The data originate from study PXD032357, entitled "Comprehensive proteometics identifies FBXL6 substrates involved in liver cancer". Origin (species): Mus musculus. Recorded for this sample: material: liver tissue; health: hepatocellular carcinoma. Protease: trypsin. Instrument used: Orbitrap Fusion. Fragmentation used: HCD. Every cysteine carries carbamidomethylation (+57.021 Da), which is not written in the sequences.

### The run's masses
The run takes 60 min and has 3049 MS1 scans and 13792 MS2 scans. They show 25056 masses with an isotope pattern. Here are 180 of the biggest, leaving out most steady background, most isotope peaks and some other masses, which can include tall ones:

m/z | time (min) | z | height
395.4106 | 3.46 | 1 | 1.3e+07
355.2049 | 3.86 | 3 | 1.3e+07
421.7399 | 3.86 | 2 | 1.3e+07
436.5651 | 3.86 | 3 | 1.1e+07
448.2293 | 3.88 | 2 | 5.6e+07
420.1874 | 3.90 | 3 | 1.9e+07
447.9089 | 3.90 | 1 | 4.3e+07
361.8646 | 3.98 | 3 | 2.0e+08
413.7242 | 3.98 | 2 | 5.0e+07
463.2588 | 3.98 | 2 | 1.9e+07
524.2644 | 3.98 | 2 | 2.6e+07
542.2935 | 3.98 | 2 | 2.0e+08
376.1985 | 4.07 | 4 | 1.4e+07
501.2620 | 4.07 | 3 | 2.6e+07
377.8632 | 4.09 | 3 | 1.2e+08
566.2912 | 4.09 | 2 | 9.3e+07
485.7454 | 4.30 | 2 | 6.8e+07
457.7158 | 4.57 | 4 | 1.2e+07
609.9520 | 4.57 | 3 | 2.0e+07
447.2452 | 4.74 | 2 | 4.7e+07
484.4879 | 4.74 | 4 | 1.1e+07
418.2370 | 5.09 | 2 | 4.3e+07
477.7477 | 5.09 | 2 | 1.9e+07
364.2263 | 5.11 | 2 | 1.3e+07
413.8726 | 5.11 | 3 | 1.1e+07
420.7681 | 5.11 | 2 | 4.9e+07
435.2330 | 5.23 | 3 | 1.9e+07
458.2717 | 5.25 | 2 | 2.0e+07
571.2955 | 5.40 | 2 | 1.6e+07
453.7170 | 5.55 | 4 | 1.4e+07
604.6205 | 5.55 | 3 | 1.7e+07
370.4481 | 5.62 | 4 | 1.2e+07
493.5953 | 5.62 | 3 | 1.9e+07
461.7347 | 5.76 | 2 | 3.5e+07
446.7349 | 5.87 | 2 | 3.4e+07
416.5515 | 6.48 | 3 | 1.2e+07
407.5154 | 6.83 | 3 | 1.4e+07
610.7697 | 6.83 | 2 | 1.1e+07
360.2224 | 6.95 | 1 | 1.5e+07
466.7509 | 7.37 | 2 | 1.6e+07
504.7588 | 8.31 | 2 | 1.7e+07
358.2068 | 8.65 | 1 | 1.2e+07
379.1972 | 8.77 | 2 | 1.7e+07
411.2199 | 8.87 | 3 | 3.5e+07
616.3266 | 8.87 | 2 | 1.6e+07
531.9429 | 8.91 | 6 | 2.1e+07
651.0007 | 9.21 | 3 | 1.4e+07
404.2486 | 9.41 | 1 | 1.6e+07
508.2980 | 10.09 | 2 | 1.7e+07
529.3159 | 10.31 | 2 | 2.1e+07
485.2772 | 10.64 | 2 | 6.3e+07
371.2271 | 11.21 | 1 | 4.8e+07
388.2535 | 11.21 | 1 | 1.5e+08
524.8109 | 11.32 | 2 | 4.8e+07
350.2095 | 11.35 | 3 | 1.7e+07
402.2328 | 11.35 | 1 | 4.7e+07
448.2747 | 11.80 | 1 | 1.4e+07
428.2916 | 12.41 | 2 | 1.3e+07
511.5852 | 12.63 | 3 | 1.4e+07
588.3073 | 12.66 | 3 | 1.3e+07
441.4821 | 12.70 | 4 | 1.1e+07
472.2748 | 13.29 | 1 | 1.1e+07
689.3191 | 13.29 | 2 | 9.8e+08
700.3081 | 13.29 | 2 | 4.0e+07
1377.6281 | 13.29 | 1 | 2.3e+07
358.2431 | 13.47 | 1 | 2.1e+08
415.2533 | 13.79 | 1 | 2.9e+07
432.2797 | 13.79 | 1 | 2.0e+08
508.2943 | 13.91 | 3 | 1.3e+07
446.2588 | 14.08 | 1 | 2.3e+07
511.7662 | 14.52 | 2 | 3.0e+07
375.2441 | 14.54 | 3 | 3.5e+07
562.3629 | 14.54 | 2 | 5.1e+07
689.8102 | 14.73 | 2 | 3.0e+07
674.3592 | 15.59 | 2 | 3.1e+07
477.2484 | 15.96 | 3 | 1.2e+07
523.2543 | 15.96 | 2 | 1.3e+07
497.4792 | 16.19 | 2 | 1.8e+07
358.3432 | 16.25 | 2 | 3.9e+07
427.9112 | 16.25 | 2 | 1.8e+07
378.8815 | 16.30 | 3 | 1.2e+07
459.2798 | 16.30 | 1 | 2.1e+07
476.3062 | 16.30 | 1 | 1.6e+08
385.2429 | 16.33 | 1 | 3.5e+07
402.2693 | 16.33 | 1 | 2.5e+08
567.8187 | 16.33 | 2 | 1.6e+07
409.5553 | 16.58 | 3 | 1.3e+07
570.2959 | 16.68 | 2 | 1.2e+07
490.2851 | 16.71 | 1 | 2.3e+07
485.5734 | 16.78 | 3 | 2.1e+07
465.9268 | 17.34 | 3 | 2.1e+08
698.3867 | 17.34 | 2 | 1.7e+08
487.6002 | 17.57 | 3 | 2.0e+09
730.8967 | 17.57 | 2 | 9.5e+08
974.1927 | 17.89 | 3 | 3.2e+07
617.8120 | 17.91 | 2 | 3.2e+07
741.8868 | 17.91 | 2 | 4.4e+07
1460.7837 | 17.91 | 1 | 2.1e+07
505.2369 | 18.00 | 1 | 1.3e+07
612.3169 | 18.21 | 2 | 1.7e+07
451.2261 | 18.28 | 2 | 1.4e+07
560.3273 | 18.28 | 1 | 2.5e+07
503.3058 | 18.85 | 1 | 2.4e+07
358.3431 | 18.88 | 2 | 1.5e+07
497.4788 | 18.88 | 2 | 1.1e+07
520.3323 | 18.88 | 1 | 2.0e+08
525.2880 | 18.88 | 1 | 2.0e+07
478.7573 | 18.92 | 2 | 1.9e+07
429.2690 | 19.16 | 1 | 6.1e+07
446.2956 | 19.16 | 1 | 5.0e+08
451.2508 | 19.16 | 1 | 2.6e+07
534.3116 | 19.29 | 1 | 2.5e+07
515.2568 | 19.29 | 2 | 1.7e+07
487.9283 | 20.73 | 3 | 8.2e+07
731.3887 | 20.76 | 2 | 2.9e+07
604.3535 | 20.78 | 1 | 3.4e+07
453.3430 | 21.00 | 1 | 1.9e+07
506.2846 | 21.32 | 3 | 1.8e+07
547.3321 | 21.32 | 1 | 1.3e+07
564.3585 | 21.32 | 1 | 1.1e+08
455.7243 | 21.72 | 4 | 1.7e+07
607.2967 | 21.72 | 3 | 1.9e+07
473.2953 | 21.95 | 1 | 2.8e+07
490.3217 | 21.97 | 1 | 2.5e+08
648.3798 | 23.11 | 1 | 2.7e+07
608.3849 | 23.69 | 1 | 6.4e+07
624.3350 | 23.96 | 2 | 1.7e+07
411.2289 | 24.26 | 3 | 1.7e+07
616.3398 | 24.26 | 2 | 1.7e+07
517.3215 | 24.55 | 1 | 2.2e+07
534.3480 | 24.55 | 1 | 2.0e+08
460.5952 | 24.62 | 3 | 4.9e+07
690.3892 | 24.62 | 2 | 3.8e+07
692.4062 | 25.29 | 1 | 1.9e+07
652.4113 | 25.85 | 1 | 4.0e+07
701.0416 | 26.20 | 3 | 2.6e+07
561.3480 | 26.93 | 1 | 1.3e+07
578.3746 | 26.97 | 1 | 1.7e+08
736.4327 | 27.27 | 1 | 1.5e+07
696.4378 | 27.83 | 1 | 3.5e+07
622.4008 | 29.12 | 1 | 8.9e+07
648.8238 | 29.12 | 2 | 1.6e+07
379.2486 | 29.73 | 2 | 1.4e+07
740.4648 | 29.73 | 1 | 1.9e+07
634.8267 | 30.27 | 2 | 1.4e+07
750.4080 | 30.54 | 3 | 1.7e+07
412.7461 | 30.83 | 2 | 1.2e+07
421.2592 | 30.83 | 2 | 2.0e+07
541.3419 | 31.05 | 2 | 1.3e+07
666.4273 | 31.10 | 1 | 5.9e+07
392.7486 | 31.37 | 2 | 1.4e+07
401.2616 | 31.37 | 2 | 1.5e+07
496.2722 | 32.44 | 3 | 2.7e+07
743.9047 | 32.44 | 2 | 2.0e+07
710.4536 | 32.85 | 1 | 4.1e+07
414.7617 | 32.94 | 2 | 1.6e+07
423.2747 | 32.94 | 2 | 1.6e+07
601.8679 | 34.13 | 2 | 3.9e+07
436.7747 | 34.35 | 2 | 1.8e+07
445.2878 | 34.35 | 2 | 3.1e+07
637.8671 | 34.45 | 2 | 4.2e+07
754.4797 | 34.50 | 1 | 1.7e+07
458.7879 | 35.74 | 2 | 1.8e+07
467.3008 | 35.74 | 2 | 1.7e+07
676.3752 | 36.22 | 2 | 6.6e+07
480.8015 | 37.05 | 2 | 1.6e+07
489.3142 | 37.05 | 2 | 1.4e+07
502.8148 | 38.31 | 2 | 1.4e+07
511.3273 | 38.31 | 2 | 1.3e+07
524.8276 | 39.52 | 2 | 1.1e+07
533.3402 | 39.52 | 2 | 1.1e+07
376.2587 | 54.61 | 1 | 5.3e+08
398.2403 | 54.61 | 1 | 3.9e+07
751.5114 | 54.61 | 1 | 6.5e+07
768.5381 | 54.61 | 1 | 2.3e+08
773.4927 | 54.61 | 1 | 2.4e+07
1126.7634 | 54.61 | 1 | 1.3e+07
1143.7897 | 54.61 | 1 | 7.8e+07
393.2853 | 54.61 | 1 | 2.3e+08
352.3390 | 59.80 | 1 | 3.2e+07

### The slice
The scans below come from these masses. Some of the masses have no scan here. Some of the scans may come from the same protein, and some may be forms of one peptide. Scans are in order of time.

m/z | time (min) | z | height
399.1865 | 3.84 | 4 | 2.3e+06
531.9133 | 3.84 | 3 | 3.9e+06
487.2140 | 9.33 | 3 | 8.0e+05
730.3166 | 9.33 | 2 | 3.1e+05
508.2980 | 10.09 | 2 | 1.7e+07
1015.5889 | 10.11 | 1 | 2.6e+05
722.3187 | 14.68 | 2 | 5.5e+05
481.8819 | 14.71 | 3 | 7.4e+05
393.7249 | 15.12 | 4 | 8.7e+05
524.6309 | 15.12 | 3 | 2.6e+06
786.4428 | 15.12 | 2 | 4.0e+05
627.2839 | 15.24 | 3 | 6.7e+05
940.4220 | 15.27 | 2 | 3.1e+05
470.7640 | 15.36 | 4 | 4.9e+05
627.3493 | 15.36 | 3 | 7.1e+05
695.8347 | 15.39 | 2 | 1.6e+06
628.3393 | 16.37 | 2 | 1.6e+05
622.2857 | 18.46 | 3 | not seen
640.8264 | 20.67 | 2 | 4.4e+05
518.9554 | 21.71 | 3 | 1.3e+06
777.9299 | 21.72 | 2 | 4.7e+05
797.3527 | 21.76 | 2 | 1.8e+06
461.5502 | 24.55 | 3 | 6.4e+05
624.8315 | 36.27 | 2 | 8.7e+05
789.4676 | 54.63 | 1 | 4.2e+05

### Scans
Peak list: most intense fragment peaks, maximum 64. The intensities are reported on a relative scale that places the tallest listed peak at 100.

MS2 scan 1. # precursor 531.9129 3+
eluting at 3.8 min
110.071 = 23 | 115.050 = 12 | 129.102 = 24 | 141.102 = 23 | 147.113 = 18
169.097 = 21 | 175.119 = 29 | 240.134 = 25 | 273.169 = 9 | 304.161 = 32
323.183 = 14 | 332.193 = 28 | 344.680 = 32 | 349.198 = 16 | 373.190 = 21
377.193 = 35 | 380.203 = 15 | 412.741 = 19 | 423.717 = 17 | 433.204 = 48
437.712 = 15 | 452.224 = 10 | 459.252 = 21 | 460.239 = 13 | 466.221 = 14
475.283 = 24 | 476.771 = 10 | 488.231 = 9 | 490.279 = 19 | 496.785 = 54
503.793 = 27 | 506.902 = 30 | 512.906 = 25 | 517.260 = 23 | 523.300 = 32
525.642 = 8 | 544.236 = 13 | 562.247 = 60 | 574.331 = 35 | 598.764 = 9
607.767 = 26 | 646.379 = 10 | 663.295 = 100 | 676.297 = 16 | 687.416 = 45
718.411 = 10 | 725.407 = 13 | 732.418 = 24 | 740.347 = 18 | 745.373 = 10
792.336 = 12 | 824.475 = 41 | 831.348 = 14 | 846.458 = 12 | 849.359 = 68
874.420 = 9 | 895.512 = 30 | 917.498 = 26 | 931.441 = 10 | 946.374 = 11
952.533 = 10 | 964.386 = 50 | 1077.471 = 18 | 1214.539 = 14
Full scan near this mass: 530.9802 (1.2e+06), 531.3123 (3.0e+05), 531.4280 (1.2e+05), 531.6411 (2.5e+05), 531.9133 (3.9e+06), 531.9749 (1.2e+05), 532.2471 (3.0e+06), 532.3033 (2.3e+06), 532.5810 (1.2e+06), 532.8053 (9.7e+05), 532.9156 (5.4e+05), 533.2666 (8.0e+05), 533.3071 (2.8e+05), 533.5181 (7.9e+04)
Peptide call: K(gg)HHLDGETEEER
Confidence: 99%
Source protein: Glutathione S-transferase Mu 1 (Gstm1, P10649)
Interpreted peaks: 110.07: immonium H, 175.12: y1, 304.16: y2, 373.19: b5++, 380.20: b2, 433.20: y3, 466.22: b7++, 517.26: b3, 544.24: y4-H2O, 562.25: y4, 598.76: y10-H2O++, 607.77: y10++, 663.30: y5, 676.30: y11++, 745.37: b5, 792.34: y6, 831.35: y7-H2O, 849.36: y7, 931.44: b7, 946.37: y8-H2O, 964.39: y8, 1077.47: y9, 1214.54: y10

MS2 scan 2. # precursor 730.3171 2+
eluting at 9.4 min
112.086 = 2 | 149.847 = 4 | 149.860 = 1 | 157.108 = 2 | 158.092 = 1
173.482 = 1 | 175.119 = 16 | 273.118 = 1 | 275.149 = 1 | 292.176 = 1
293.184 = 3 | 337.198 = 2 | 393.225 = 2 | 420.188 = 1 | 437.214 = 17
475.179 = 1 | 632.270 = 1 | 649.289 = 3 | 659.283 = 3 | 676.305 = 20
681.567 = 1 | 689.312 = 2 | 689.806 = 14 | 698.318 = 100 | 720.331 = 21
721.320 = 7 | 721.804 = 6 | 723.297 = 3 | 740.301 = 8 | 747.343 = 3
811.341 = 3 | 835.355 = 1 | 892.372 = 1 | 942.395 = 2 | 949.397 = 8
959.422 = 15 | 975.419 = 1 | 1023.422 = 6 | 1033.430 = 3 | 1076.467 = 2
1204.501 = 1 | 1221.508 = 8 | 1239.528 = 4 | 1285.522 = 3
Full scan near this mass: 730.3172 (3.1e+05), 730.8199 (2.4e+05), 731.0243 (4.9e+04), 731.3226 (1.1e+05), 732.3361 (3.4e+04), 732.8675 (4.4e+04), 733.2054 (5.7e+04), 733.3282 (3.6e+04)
Peptide call: RYTM(ox)GDAPDFDR
Confidence: 99%
Source protein: Glutathione S-transferase Mu 1 (Gstm1, P10649)
Interpreted peaks: 112.09: immonium R-NH3, 157.11: y1-H2O, 158.09: y1-NH3, 175.12: y1, 273.12: y2-NH3, 292.18: a2, 393.23: a3, 420.19: y3-NH3, 437.21: y3, 475.18: int(PDFD), 632.27: y5-NH3, 649.29: y5, 676.31: b6-CH4SO, 698.32: precursor-CH4SO++, 720.33: y6, 721.32: precursor-H2O++, 721.80: precursor-NH3++, 740.30: b6, 747.34: b7-CH4SO, 811.34: b7, 835.36: y7, 892.37: y8, 959.42: b9-CH4SO, 975.42: y9-CH4SO, 1023.42: b9, 1076.47: y10-CH4SO, 1221.51: b11-CH4SO, 1239.53: y11-CH4SO, 1285.52: b11

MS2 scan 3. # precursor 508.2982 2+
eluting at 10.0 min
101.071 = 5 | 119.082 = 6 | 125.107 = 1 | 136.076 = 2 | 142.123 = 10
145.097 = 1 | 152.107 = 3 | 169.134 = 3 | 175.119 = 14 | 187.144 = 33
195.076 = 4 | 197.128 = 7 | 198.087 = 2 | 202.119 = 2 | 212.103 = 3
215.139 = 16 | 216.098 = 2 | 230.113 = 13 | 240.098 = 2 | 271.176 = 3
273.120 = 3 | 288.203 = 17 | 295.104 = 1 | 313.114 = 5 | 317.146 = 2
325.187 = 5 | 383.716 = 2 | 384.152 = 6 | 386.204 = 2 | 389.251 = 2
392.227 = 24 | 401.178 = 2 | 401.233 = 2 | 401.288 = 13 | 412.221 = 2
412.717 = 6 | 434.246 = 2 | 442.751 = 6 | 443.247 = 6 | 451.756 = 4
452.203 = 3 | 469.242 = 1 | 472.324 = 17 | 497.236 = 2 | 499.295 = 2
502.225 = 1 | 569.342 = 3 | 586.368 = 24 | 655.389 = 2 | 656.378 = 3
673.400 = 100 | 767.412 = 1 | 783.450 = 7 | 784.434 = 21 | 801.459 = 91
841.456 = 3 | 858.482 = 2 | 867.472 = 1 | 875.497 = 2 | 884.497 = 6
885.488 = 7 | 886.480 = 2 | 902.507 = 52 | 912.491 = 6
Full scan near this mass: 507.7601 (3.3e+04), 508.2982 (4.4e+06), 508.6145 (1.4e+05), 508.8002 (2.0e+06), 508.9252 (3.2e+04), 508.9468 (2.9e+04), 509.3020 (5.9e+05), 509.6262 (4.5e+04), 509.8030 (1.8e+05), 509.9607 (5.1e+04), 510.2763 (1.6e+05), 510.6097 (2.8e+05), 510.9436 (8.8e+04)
Peptide call: ITQSNAILR
Confidence: 99%
Source protein: Glutathione S-transferase Mu 1 (Gstm1, P10649) (or a close relative)
Interpreted peaks: 101.07: immonium Q, 175.12: y1, 187.14: a2, 197.13: b2-H2O, 198.09: int(QS-H2O), 202.12: int(TQ-CO), 212.10: int(TQ-H2O), 215.14: b2, 216.10: int(QS), 230.11: int(TQ), 271.18: y2-NH3, 273.12: int(SNA), 288.20: y2, 317.15: int(TQS), 325.19: b3-H2O, 386.20: int(SNAI), 392.23: y7-H2O++, 401.18: int(QSNA), 401.23: y7++, 401.29: y3, 412.22: b4-H2O, 442.75: y8-H2O++, 443.25: y8-NH3++, 451.76: y8++, 472.32: y4, 499.30: precursor-H2O++, 569.34: y5-NH3, 586.37: y5, 655.39: y6-H2O, 656.38: y6-NH3, 673.40: y6, 783.45: y7-H2O, 784.43: y7-NH3, 801.46: y7, 884.50: y8-H2O, 885.49: y8-NH3, 902.51: y8

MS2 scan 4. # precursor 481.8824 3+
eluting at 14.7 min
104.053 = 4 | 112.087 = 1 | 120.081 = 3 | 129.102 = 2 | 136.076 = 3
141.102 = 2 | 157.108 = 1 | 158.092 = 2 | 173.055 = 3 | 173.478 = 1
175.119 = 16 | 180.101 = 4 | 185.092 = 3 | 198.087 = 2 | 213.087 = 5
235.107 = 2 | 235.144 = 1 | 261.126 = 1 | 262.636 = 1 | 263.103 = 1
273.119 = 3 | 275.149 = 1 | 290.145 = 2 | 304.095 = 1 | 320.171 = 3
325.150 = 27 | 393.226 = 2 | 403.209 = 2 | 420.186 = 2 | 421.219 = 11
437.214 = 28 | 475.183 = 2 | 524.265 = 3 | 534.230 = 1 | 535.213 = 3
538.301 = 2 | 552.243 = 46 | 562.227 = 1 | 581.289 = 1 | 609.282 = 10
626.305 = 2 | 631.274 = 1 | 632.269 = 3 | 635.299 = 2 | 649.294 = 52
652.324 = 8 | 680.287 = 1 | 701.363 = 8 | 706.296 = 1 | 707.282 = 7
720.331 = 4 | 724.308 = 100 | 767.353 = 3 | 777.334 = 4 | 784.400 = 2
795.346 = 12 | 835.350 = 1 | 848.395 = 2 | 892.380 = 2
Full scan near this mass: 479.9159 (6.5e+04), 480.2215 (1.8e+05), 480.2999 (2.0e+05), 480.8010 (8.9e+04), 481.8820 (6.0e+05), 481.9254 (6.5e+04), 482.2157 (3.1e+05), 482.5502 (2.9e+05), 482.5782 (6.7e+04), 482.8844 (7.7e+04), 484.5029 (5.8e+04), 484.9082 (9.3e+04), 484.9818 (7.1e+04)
Relative to scan 2, this peptide measures about 15.99 Da lighter. The peaks in common include that scan's y1, y3, y5, y6, y7 and y8. Shifted by that mass: scan 2's b6 to 724.31, b7 to 795.35.
Peptide call: RYTMGDAPDFDR
Confidence: 99%
Source protein: Glutathione S-transferase Mu 1 (Gstm1, P10649)
Interpreted peaks: 104.05: immonium M, 112.09: immonium R-NH3, 120.08: immonium F, 136.08: immonium Y, 157.11: y1-H2O, 158.09: y1-NH3, 173.06: int(GD), 175.12: y1, 185.09: int(PD-CO), 213.09: int(PD), 235.11: int(DF-CO), 263.10: int(DF), 273.12: y2-NH3, 290.15: y2, 304.10: int(MGD), 320.17: b2, 325.15: y5++, 393.23: a3, 403.21: b3-H2O, 420.19: y3-NH3, 421.22: b3, 437.21: y3, 475.18: int(PDFD), 534.23: y4-H2O, 535.21: y4-NH3, 552.24: y4, 581.29: a5, 609.28: b5, 632.27: y5-NH3, 649.29: y5, 706.30: b6-H2O, 707.28: b6-NH3, 720.33: y6, 724.31: b6, 767.35: a7, 777.33: b7-H2O, 795.35: b7, 835.35: y7, 892.38: y8

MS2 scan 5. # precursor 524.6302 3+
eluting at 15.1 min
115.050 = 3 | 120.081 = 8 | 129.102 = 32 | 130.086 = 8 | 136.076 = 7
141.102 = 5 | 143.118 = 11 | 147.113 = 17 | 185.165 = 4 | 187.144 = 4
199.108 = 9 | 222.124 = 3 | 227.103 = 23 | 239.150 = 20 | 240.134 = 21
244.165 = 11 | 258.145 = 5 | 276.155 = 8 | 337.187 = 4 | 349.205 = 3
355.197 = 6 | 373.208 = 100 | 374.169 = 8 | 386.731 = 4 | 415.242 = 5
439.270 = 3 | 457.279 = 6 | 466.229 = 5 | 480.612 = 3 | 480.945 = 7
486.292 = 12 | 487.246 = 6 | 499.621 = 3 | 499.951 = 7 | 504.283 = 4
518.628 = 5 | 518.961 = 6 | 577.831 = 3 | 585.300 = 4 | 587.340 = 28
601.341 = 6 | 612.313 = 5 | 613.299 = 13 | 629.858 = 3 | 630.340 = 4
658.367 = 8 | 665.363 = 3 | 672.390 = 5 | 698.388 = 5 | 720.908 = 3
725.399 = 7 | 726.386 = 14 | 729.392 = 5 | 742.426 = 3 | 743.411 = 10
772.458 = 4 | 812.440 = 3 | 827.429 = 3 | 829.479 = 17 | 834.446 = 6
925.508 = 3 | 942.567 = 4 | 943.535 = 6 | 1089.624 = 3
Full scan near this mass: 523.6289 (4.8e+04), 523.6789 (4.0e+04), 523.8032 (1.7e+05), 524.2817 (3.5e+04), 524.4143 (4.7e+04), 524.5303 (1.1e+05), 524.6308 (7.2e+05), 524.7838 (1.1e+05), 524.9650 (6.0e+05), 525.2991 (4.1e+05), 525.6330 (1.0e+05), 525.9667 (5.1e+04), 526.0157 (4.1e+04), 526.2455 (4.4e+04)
Peptide call: QKPEFLK(gg)TIPEK
Confidence: 99%
Source protein: Glutathione S-transferase Mu 1 (Gstm1, P10649)
Interpreted peaks: 120.08: b2-H2O++, 129.10: y1-H2O, 130.09: y1-NH3, 147.11: y1, 199.11: int(PE-CO), 227.10: int(PE), 239.15: b2-H2O, 240.13: b2-NH3, 258.15: y2-H2O, 276.16: y2, 337.19: b3-NH3, 355.20: y3-H2O, 373.21: y3, 374.17: int(PEF), 415.24: y6++, 457.28: int(LK(gg)T), 466.23: b4-NH3, 486.29: y4, 518.63: precursor-H2O+++, 518.96: precursor-H2O+++ isotope, 587.34: y5, 612.31: b5-H2O, 613.30: b5-NH3, 658.37: y10++, 725.40: b6-H2O, 726.39: b6-NH3, 729.39: int(PEFLK(gg)), 743.41: b6, 829.48: y6, 942.57: y7, 1089.62: y8

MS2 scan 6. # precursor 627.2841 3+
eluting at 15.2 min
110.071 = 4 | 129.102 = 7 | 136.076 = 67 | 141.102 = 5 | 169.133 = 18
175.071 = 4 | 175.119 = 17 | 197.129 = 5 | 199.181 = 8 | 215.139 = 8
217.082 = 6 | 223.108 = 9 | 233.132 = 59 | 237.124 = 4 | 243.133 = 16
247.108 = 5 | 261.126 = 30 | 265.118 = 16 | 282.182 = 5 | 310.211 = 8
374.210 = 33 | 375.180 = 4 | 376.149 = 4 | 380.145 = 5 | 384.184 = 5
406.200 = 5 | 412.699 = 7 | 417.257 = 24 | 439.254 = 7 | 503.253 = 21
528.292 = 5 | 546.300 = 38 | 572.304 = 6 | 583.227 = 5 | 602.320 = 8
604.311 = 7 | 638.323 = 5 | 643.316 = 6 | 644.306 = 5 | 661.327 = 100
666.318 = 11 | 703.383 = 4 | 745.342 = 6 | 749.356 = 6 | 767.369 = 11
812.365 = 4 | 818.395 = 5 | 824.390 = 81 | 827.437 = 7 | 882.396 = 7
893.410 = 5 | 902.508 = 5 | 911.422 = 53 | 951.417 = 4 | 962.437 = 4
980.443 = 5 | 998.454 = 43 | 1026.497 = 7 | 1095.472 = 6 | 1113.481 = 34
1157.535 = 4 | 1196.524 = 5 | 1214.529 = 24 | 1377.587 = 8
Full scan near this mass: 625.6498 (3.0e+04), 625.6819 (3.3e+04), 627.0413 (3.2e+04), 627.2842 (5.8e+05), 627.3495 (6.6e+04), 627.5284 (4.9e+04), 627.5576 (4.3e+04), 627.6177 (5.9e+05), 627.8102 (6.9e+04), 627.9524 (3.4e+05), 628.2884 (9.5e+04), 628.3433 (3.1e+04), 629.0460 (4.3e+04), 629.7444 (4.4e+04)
Peptide call: M(ox)LLEYTDSSYDEK(gg)R
Confidence: 99%
Source protein: Glutathione S-transferase Mu 1 (Gstm1, P10649)
Interpreted peaks: 136.08: immonium Y, 175.07: int(SS), 175.12: y1, 197.13: b2-CH4SO, 215.14: int(LE-CO), 217.08: int(TD), 233.13: a2, 237.12: int(YT-CO), 243.13: int(LE), 247.11: int(YT-H2O), 261.13: b2, 265.12: int(YT), 310.21: b3-CH4SO, 374.21: b3, 380.15: int(YTD), 406.20: int(LEY), 412.70: y5++, 417.26: y2, 439.25: b4-CH4SO, 503.25: b4, 528.29: y3-H2O, 546.30: y3, 602.32: b5-CH4SO, 638.32: a5, 643.32: y4-H2O, 644.31: y4-NH3, 661.33: y4, 666.32: b5, 749.36: b6-H2O, 767.37: b6, 818.40: b7-CH4SO, 824.39: y5, 882.40: b7, 893.41: y6-H2O, 911.42: y6, 951.42: b8-H2O, 980.44: y7-H2O, 998.45: y7, 1095.47: y8-H2O, 1113.48: y8, 1196.52: y9-H2O, 1214.53: y9, 1377.59: y10

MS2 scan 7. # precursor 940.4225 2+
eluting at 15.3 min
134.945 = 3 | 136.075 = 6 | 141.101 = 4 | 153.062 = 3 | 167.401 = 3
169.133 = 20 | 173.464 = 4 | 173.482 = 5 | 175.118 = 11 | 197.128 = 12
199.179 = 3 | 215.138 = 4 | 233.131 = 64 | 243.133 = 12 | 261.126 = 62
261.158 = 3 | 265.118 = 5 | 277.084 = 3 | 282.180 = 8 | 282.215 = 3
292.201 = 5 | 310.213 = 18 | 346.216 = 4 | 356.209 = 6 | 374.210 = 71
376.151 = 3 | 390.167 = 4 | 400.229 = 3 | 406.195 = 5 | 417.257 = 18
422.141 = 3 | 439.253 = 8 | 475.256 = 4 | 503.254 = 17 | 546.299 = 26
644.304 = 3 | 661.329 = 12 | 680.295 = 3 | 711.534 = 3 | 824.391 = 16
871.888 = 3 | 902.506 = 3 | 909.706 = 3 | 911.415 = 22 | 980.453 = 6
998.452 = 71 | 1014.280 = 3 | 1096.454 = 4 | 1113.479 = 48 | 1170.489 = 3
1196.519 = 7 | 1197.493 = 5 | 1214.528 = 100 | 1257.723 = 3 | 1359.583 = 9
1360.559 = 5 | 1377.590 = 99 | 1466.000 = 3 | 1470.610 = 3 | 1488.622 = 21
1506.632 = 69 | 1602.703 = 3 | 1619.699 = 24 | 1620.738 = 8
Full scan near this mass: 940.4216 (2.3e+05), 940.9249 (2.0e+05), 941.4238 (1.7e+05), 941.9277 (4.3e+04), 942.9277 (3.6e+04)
Same neutral mass as scan 6, in a different charge state and at about the same time. Recurring here: scan 6's y3, y4, y5, y6, y7, y8, y9 and y10.
Peptide call: M(ox)LLEYTDSSYDEK(gg)R
Confidence: 99%
Source protein: Glutathione S-transferase Mu 1 (Gstm1, P10649)
Interpreted peaks: 136.08: immonium Y, 175.12: y1, 197.13: b2-CH4SO, 215.14: int(LE-CO), 233.13: a2, 243.13: int(LE), 261.13: b2, 265.12: int(YT), 310.21: b3-CH4SO, 346.22: a3, 374.21: b3, 400.23: y2-NH3, 406.20: int(LEY), 417.26: y2, 439.25: b4-CH4SO, 475.26: a4, 503.25: b4, 546.30: y3, 644.30: y4-NH3, 661.33: y4, 680.30: y10-H2O++, 824.39: y5, 911.42: y6, 998.45: y7, 1096.45: y8-NH3, 1113.48: y8, 1196.52: y9-H2O, 1197.49: y9-NH3, 1214.53: y9, 1359.58: y10-H2O, 1360.56: y10-NH3, 1377.59: y10, 1488.62: y11-H2O, 1506.63: y11, 1602.70: y12-NH3

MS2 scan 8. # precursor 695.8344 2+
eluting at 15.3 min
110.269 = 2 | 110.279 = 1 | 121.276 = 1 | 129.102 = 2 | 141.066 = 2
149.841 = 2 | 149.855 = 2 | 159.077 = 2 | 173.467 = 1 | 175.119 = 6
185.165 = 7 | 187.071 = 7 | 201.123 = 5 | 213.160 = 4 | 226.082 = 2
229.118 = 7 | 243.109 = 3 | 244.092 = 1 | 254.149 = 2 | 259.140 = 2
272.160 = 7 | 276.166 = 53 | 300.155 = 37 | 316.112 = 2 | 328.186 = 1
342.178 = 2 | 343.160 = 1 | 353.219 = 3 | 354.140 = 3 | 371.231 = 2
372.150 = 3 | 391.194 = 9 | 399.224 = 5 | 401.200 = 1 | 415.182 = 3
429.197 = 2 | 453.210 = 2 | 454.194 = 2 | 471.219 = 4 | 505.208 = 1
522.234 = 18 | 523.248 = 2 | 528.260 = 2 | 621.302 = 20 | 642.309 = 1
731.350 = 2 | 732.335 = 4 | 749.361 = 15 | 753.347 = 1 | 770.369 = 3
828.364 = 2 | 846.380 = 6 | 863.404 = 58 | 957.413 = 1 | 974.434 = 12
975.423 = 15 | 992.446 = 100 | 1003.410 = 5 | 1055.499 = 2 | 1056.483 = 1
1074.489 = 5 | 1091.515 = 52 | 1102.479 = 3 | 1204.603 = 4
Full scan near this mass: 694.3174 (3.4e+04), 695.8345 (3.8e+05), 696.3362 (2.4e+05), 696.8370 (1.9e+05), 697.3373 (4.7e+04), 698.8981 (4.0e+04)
Peptide call: ADIVENQVMDTR
Confidence: 99%
Source protein: Glutathione S-transferase Mu 1 (Gstm1, P10649)
Interpreted peaks: 159.08: a2, 175.12: y1, 185.17: int(IV-CO), 187.07: b2, 201.12: int(DI-CO), 213.16: int(IV), 226.08: int(EN-H2O), 229.12: int(DI), 243.11: int(NQ), 244.09: int(EN), 259.14: y2-NH3, 272.16: a3, 276.17: y2, 300.16: b3, 328.19: int(DIV), 342.18: int(NQV), 343.16: int(VEN), 354.14: int(ENQ-H2O), 371.23: a4, 372.15: int(ENQ), 391.19: y3, 399.22: b4, 471.22: int(VENQ), 505.21: y4-NH3, 522.23: y4, 621.30: y5, 642.31: b6, 731.35: y6-H2O, 732.34: y6-NH3, 749.36: y6, 753.35: b7-NH3, 770.37: b7, 846.38: y7-NH3, 863.40: y7, 974.43: y8-H2O, 975.42: y8-NH3, 992.45: y8, 1074.49: y9-NH3, 1091.52: y9, 1204.60: y10

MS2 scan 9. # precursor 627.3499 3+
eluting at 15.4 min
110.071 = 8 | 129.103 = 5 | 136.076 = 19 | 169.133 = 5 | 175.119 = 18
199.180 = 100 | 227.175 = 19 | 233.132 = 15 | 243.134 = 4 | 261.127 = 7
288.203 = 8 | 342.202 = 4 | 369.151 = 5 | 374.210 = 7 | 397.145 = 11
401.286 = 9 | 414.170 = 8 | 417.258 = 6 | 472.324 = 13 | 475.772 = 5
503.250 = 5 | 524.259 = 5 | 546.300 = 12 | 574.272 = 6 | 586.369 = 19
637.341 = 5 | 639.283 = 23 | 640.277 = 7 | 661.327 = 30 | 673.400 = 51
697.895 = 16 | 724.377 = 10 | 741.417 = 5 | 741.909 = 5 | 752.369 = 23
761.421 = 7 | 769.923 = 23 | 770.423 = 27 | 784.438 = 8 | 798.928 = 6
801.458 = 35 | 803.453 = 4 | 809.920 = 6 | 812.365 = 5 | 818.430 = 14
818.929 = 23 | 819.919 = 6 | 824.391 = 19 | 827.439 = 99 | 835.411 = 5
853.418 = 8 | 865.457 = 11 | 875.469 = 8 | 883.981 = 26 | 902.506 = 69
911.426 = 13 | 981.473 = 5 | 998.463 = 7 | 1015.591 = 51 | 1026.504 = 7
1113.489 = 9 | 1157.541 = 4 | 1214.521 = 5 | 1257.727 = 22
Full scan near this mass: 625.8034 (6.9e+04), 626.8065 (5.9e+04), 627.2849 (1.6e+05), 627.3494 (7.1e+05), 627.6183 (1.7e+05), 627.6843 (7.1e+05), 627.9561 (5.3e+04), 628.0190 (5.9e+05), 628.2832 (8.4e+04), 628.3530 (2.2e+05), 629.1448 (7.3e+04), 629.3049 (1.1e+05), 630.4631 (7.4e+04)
Relative to scan 3, the neutral mass is about 864.45 Da heavier. Recurring here: scan 3's y1, y2, y3, y4, y5, y6, y7 and y8. Moved by the same mass, divided by the ion's charge: that scan's y8++ to 883.98 (y15++ here).
Peptide call: LIDGSHK(gg)ITQSNAILR
Confidence: 99%
Source protein: Glutathione S-transferase Mu 1 (Gstm1, P10649) (or a close relative)
Interpreted peaks: 110.07: immonium H, 175.12: y1, 199.18: a2, 227.18: b2, 288.20: y2, 342.20: b3, 397.15: int(DGSH), 401.29: y3, 472.32: y4, 524.26: int(GSHK(gg)), 586.37: y5, 673.40: y6, 697.90: y11++, 741.42: y12++, 769.92: y13++, 770.42: y13++ isotope, 784.44: y7-NH3, 801.46: y7, 818.43: y14-H2O++, 818.93: y14-NH3++, 827.44: y14++, 865.46: b7, 875.47: y15-NH3++, 883.98: y15++, 902.51: y8, 1015.59: y9, 1257.73: y10

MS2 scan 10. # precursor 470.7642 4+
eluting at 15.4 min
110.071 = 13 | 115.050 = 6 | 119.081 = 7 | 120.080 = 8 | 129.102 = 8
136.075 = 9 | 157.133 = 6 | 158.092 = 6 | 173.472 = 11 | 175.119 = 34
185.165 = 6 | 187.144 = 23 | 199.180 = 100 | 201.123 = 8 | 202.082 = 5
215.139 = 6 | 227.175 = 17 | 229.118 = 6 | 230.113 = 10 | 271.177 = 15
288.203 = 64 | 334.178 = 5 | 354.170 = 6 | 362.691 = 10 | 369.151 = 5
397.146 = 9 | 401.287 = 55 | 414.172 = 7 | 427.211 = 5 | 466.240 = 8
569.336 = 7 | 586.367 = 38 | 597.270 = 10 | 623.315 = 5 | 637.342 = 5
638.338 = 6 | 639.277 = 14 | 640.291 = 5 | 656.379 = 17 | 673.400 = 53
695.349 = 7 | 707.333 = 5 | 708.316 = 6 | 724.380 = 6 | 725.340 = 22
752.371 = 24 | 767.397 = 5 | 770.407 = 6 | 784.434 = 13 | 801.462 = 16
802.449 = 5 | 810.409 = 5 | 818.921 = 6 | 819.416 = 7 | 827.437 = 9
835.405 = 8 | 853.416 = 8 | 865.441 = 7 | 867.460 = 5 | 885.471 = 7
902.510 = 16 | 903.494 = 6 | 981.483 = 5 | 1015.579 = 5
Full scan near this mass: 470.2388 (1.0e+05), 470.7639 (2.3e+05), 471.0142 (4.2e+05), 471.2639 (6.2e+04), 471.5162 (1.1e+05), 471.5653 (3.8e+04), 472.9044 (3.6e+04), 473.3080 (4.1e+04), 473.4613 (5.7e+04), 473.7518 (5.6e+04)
Same neutral mass as scan 9, in a different charge state and at about the same time. Recurring here: scan 9's y1, y2, y3, y5, y6, y7, y8 and y14++.
Peptide call: LIDGSHK(gg)ITQSNAILR
Confidence: 99%
Source protein: Glutathione S-transferase Mu 1 (Gstm1, P10649) (or a close relative)
Interpreted peaks: 110.07: immonium H, 158.09: y1-NH3, 175.12: y1, 187.14: int(IT-CO), 199.18: a2, 201.12: int(ID-CO), 202.08: int(SN), 215.14: int(IT), 227.18: b2, 229.12: int(ID), 230.11: int(TQ), 271.18: y2-NH3, 288.20: y2, 397.15: int(DGSH), 401.29: y3, 569.34: y5-NH3, 586.37: y5, 623.32: b6, 673.40: y6, 784.43: y7-NH3, 801.46: y7, 818.92: y14-NH3++, 819.42: y14-NH3++ isotope, 827.44: y14++, 885.47: y8-NH3, 902.51: y8

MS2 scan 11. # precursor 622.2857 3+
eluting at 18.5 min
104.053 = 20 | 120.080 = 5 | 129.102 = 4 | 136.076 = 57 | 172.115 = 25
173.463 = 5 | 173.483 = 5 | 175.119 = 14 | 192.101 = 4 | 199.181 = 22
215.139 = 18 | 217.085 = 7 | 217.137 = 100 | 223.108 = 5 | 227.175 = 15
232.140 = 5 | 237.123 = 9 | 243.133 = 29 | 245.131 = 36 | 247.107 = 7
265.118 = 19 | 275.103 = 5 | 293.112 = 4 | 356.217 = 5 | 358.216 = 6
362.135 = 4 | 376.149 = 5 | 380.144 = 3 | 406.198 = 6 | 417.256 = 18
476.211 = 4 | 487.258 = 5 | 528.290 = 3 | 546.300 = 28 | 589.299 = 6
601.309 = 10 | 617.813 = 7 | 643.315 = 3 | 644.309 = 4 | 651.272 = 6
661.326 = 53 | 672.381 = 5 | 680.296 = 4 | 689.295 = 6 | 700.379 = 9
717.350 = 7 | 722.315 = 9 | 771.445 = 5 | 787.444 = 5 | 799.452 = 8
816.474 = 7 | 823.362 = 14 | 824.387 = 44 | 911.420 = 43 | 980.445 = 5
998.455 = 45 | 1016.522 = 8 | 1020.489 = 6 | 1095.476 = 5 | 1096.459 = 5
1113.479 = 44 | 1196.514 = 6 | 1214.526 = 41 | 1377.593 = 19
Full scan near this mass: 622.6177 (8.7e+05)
Peptide call: MLLEYTDSSYDEK(gg)R with an M+1 precursor
Confidence: 99%
Source protein: Glutathione S-transferase Mu 1 (Gstm1, P10649)
Interpreted peaks: 104.05: immonium M, 136.08: immonium Y, 175.12: y1, 199.18: int(LL-CO), 215.14: int(LE-CO), 217.14: a2, 227.18: int(LL), 237.12: int(YT-CO), 243.13: int(LE), 245.13: b2, 247.11: int(YT-H2O), 265.12: int(YT), 275.10: int(EY-H2O), 293.11: int(EY), 356.22: int(LLE), 358.22: b3, 362.14: int(YTD-H2O), 380.14: int(YTD), 406.20: int(LEY), 417.26: y2, 487.26: b4, 528.29: y3-H2O, 546.30: y3, 643.32: y4-H2O, 661.33: y4, 680.30: y10-H2O++, 689.30: y10++, 824.39: y5, 911.42: y6, 980.45: y7-H2O, 998.46: y7, 1095.48: y8-H2O, 1096.46: y8-NH3, 1113.48: y8, 1196.51: y9-H2O, 1214.53: y9, 1377.59: y10

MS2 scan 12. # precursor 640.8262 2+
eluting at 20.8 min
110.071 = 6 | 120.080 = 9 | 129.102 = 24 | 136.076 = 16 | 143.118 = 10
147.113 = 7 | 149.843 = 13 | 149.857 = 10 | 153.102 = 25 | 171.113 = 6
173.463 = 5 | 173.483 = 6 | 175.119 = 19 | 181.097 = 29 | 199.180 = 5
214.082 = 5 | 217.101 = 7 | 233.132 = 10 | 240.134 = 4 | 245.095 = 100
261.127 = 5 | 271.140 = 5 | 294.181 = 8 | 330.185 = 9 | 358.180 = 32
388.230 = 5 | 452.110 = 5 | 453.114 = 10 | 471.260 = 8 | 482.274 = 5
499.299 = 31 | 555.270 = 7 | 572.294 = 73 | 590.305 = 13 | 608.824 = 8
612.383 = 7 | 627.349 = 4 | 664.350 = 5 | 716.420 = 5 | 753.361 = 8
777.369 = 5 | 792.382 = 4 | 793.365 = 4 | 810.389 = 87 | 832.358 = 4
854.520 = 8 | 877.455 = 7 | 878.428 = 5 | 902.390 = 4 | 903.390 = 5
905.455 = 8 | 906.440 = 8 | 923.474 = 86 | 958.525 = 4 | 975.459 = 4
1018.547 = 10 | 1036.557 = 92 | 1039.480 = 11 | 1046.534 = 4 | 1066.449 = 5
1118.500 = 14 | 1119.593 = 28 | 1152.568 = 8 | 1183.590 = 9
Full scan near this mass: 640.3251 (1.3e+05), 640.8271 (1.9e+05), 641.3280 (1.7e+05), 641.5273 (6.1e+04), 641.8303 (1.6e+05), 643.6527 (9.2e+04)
Peptide call: PM(ox)ILGYW(ox)NVR
Confidence: 90%
Source protein: Glutathione S-transferase Mu 1 (Gstm1, P10649)
Interpreted peaks: 136.08: immonium Y, 143.12: int(LG-CO), 171.11: int(LG), 175.12: y1, 181.10: b2-CH4SO, 217.10: a2, 233.13: int(M(ox)I-CO), 245.10: b2, 261.13: int(M(ox)I), 294.18: b3-CH4SO, 330.19: a3, 358.18: b3, 388.23: y3, 471.26: b4, 572.29: y4-H2O, 590.31: y4, 608.82: precursor-CH4SO++, 627.35: b6-CH4SO, 753.36: y5, 793.37: y6-NH3, 810.39: y6, 906.44: y7-NH3, 923.47: y7, 1036.56: y8, 1119.59: y9-CH4SO, 1183.59: y9

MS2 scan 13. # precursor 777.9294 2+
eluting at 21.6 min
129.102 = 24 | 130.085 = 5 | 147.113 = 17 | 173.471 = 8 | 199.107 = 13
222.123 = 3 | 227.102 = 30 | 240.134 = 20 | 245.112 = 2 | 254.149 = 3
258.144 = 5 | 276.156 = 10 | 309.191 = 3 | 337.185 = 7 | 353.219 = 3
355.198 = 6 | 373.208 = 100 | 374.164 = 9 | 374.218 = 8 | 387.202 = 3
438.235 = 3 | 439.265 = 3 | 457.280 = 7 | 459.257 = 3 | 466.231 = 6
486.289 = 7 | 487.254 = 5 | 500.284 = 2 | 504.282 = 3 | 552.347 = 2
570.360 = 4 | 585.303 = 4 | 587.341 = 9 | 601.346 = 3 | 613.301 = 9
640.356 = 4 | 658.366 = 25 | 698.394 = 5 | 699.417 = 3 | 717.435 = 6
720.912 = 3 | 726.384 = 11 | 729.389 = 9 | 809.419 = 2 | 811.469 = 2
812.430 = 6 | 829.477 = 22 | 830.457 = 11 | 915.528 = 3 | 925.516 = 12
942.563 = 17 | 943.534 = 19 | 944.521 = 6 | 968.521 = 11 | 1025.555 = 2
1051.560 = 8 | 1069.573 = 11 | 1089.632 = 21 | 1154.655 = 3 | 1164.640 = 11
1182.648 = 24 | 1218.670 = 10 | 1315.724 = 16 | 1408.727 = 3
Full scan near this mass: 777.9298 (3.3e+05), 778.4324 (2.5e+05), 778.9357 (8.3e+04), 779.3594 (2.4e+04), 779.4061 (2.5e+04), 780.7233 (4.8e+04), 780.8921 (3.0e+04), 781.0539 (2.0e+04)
Relative to scan 5, this peptide measures about 17.02 Da lighter. Shared peaks include that scan's y2, y3, y4, y5, y6, y7, y8 and y10++. Shifted by that mass: that scan's b6 to 726.38.
Peptide call: (pyro)-QKPEFLK(gg)TIPEK
Confidence: 99%
Source protein: Glutathione S-transferase Mu 1 (Gstm1, P10649)
Interpreted peaks: 129.10: y1-H2O, 130.09: y1-NH3, 147.11: y1, 199.11: int(PE-CO), 222.12: b2-H2O, 227.10: int(PE), 240.13: b2, 258.14: y2-H2O, 276.16: y2, 309.19: a3, 337.19: b3, 355.20: y3-H2O, 373.21: y3, 438.24: a4, 439.27: int(LK(gg)T-H2O), 457.28: int(LK(gg)T), 466.23: b4, 486.29: y4, 487.25: int(PEFL), 570.36: int(LK(gg)TI), 585.30: a5, 587.34: y5, 613.30: b5, 640.36: b10++, 658.37: y10++, 726.38: b6, 729.39: int(PEFLK(gg)), 811.47: y6-H2O, 829.48: y6, 942.56: y7, 968.52: b7, 1051.56: b8-H2O, 1069.57: b8, 1089.63: y8, 1154.66: a9, 1164.64: b9-H2O, 1182.65: b9, 1218.67: y9, 1315.72: y10

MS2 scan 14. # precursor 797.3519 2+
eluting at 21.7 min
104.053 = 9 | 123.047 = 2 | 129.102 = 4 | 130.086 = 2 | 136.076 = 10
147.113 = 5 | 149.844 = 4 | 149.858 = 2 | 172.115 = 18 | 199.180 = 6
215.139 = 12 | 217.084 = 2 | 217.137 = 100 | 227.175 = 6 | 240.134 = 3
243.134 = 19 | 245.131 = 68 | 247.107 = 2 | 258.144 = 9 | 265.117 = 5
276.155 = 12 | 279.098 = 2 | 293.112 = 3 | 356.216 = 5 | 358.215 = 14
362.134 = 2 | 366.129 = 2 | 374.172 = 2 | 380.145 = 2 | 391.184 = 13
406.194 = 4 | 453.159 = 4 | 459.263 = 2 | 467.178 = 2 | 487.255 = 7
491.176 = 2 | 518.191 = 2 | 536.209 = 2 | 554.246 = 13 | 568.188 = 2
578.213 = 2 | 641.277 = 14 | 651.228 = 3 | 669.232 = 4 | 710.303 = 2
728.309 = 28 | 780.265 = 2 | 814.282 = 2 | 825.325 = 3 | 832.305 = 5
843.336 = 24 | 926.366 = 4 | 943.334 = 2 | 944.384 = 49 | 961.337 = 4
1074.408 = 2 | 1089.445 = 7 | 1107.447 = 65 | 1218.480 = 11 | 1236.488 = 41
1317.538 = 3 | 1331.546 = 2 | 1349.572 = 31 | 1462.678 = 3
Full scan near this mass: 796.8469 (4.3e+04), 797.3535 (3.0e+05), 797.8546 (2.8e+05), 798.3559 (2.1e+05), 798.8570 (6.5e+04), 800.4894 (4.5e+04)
Peptide call: MLLEYTDSSYDEK
Confidence: 99%
Source protein: Glutathione S-transferase Mu 1 (Gstm1, P10649)
Interpreted peaks: 104.05: immonium M, 129.10: y1-H2O, 130.09: y1-NH3, 136.08: immonium Y, 147.11: y1, 199.18: int(LL-CO), 215.14: int(LE-CO), 217.14: a2, 227.18: int(LL), 243.13: int(LE), 245.13: b2, 247.11: int(YT-H2O), 258.14: y2-H2O, 265.12: int(YT), 276.16: y2, 279.10: int(YD), 293.11: int(EY), 356.22: int(LLE), 358.22: b3, 362.13: int(YTD-H2O), 366.13: int(SYD), 380.15: int(YTD), 391.18: y3, 406.19: int(LEY), 453.16: int(DSSY), 459.26: a4, 467.18: int(YTDS), 487.26: b4, 554.25: y4, 641.28: y5, 710.30: y6-H2O, 728.31: y6, 825.33: y7-H2O, 843.34: y7, 926.37: y8-H2O, 944.38: y8, 1089.45: y9-H2O, 1107.45: y9, 1218.48: y10-H2O, 1236.49: y10, 1349.57: y11

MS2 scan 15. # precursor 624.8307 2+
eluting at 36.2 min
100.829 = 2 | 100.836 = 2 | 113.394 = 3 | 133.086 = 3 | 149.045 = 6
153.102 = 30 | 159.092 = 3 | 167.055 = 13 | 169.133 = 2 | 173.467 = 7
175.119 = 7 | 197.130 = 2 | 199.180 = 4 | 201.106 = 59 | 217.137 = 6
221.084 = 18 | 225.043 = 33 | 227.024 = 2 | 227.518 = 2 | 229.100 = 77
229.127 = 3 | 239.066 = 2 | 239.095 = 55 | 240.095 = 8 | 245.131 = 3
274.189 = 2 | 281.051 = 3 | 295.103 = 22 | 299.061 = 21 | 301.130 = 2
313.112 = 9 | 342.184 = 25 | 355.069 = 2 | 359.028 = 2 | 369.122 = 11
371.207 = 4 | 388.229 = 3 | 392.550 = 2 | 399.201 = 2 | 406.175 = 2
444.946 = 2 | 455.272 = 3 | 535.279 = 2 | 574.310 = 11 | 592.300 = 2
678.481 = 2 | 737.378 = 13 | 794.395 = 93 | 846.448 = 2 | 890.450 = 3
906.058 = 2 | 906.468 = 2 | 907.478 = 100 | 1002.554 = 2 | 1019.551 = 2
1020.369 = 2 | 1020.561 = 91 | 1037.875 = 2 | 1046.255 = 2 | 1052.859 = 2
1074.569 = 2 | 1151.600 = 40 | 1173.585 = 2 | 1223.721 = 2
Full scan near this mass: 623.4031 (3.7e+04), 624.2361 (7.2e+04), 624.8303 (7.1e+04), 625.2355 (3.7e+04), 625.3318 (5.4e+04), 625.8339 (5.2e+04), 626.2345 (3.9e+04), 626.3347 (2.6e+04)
Relative to scan 12, the neutral mass is about 31.99 Da lighter. Recurring here: that scan's y1 and y3. Moved by the same mass: scan 12's y9 to 1151.60.
Peptide call: PMILGYWNVR
Confidence: 99%
Source protein: Glutathione S-transferase Mu 1 (Gstm1, P10649)
Interpreted peaks: 159.09: immonium W, 175.12: y1, 201.11: a2, 217.14: int(MI-CO), 229.10: b2, 245.13: int(MI), 274.19: y2, 301.13: int(WN), 342.18: b3, 371.21: y3-NH3, 388.23: y3, 455.27: b4, 574.31: y4, 737.38: y5, 794.40: y6, 890.45: y7-NH3, 907.48: y7, 1020.56: y8, 1151.60: y9

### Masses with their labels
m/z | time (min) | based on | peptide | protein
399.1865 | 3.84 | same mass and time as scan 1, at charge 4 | K(gg)HHLDGETEEER | Gstm1
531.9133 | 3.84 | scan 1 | K(gg)HHLDGETEEER | Gstm1
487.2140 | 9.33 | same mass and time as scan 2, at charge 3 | RYTM(ox)GDAPDFDR | Gstm1
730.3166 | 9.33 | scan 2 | RYTM(ox)GDAPDFDR | Gstm1
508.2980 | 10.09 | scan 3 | ITQSNAILR | Gstm1 (or a close relative)
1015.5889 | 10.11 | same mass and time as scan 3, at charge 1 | ITQSNAILR | Gstm1 (or a close relative)
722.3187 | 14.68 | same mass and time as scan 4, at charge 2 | RYTMGDAPDFDR | Gstm1
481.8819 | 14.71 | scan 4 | RYTMGDAPDFDR | Gstm1
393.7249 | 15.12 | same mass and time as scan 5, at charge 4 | QKPEFLK(gg)TIPEK | Gstm1
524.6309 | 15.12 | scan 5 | QKPEFLK(gg)TIPEK | Gstm1
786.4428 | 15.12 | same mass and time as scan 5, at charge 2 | QKPEFLK(gg)TIPEK | Gstm1
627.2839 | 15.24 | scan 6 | M(ox)LLEYTDSSYDEK(gg)R | Gstm1
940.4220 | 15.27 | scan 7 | M(ox)LLEYTDSSYDEK(gg)R | Gstm1
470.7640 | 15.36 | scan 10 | LIDGSHK(gg)ITQSNAILR | Gstm1 (or a close relative)
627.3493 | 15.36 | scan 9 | LIDGSHK(gg)ITQSNAILR | Gstm1 (or a close relative)
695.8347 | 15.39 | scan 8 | ADIVENQVMDTR | Gstm1
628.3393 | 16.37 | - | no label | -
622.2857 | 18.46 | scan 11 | MLLEYTDSSYDEK(gg)R with an M+1 precursor | Gstm1
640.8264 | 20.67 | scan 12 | PM(ox)ILGYW(ox)NVR | Gstm1
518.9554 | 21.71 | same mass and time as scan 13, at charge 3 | (pyro)-QKPEFLK(gg)TIPEK | Gstm1
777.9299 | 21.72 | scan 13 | (pyro)-QKPEFLK(gg)TIPEK | Gstm1
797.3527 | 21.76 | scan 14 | MLLEYTDSSYDEK | Gstm1
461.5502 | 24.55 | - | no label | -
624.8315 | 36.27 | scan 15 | PMILGYWNVR | Gstm1
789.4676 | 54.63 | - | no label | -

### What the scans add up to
- Scans 1, 2, 3, 4, 5, 6, 7, 8, 9, 10, 11, 12, 13, 14 and 15: 9 peptides of Glutathione S-transferase Mu 1 (Gstm1, P10649). These scans cover residues 2-11, 19-43, 63-78, 83-94, 97-108 and 123-134 of its 218 residues. 2 of the peptides could also come from a close relative.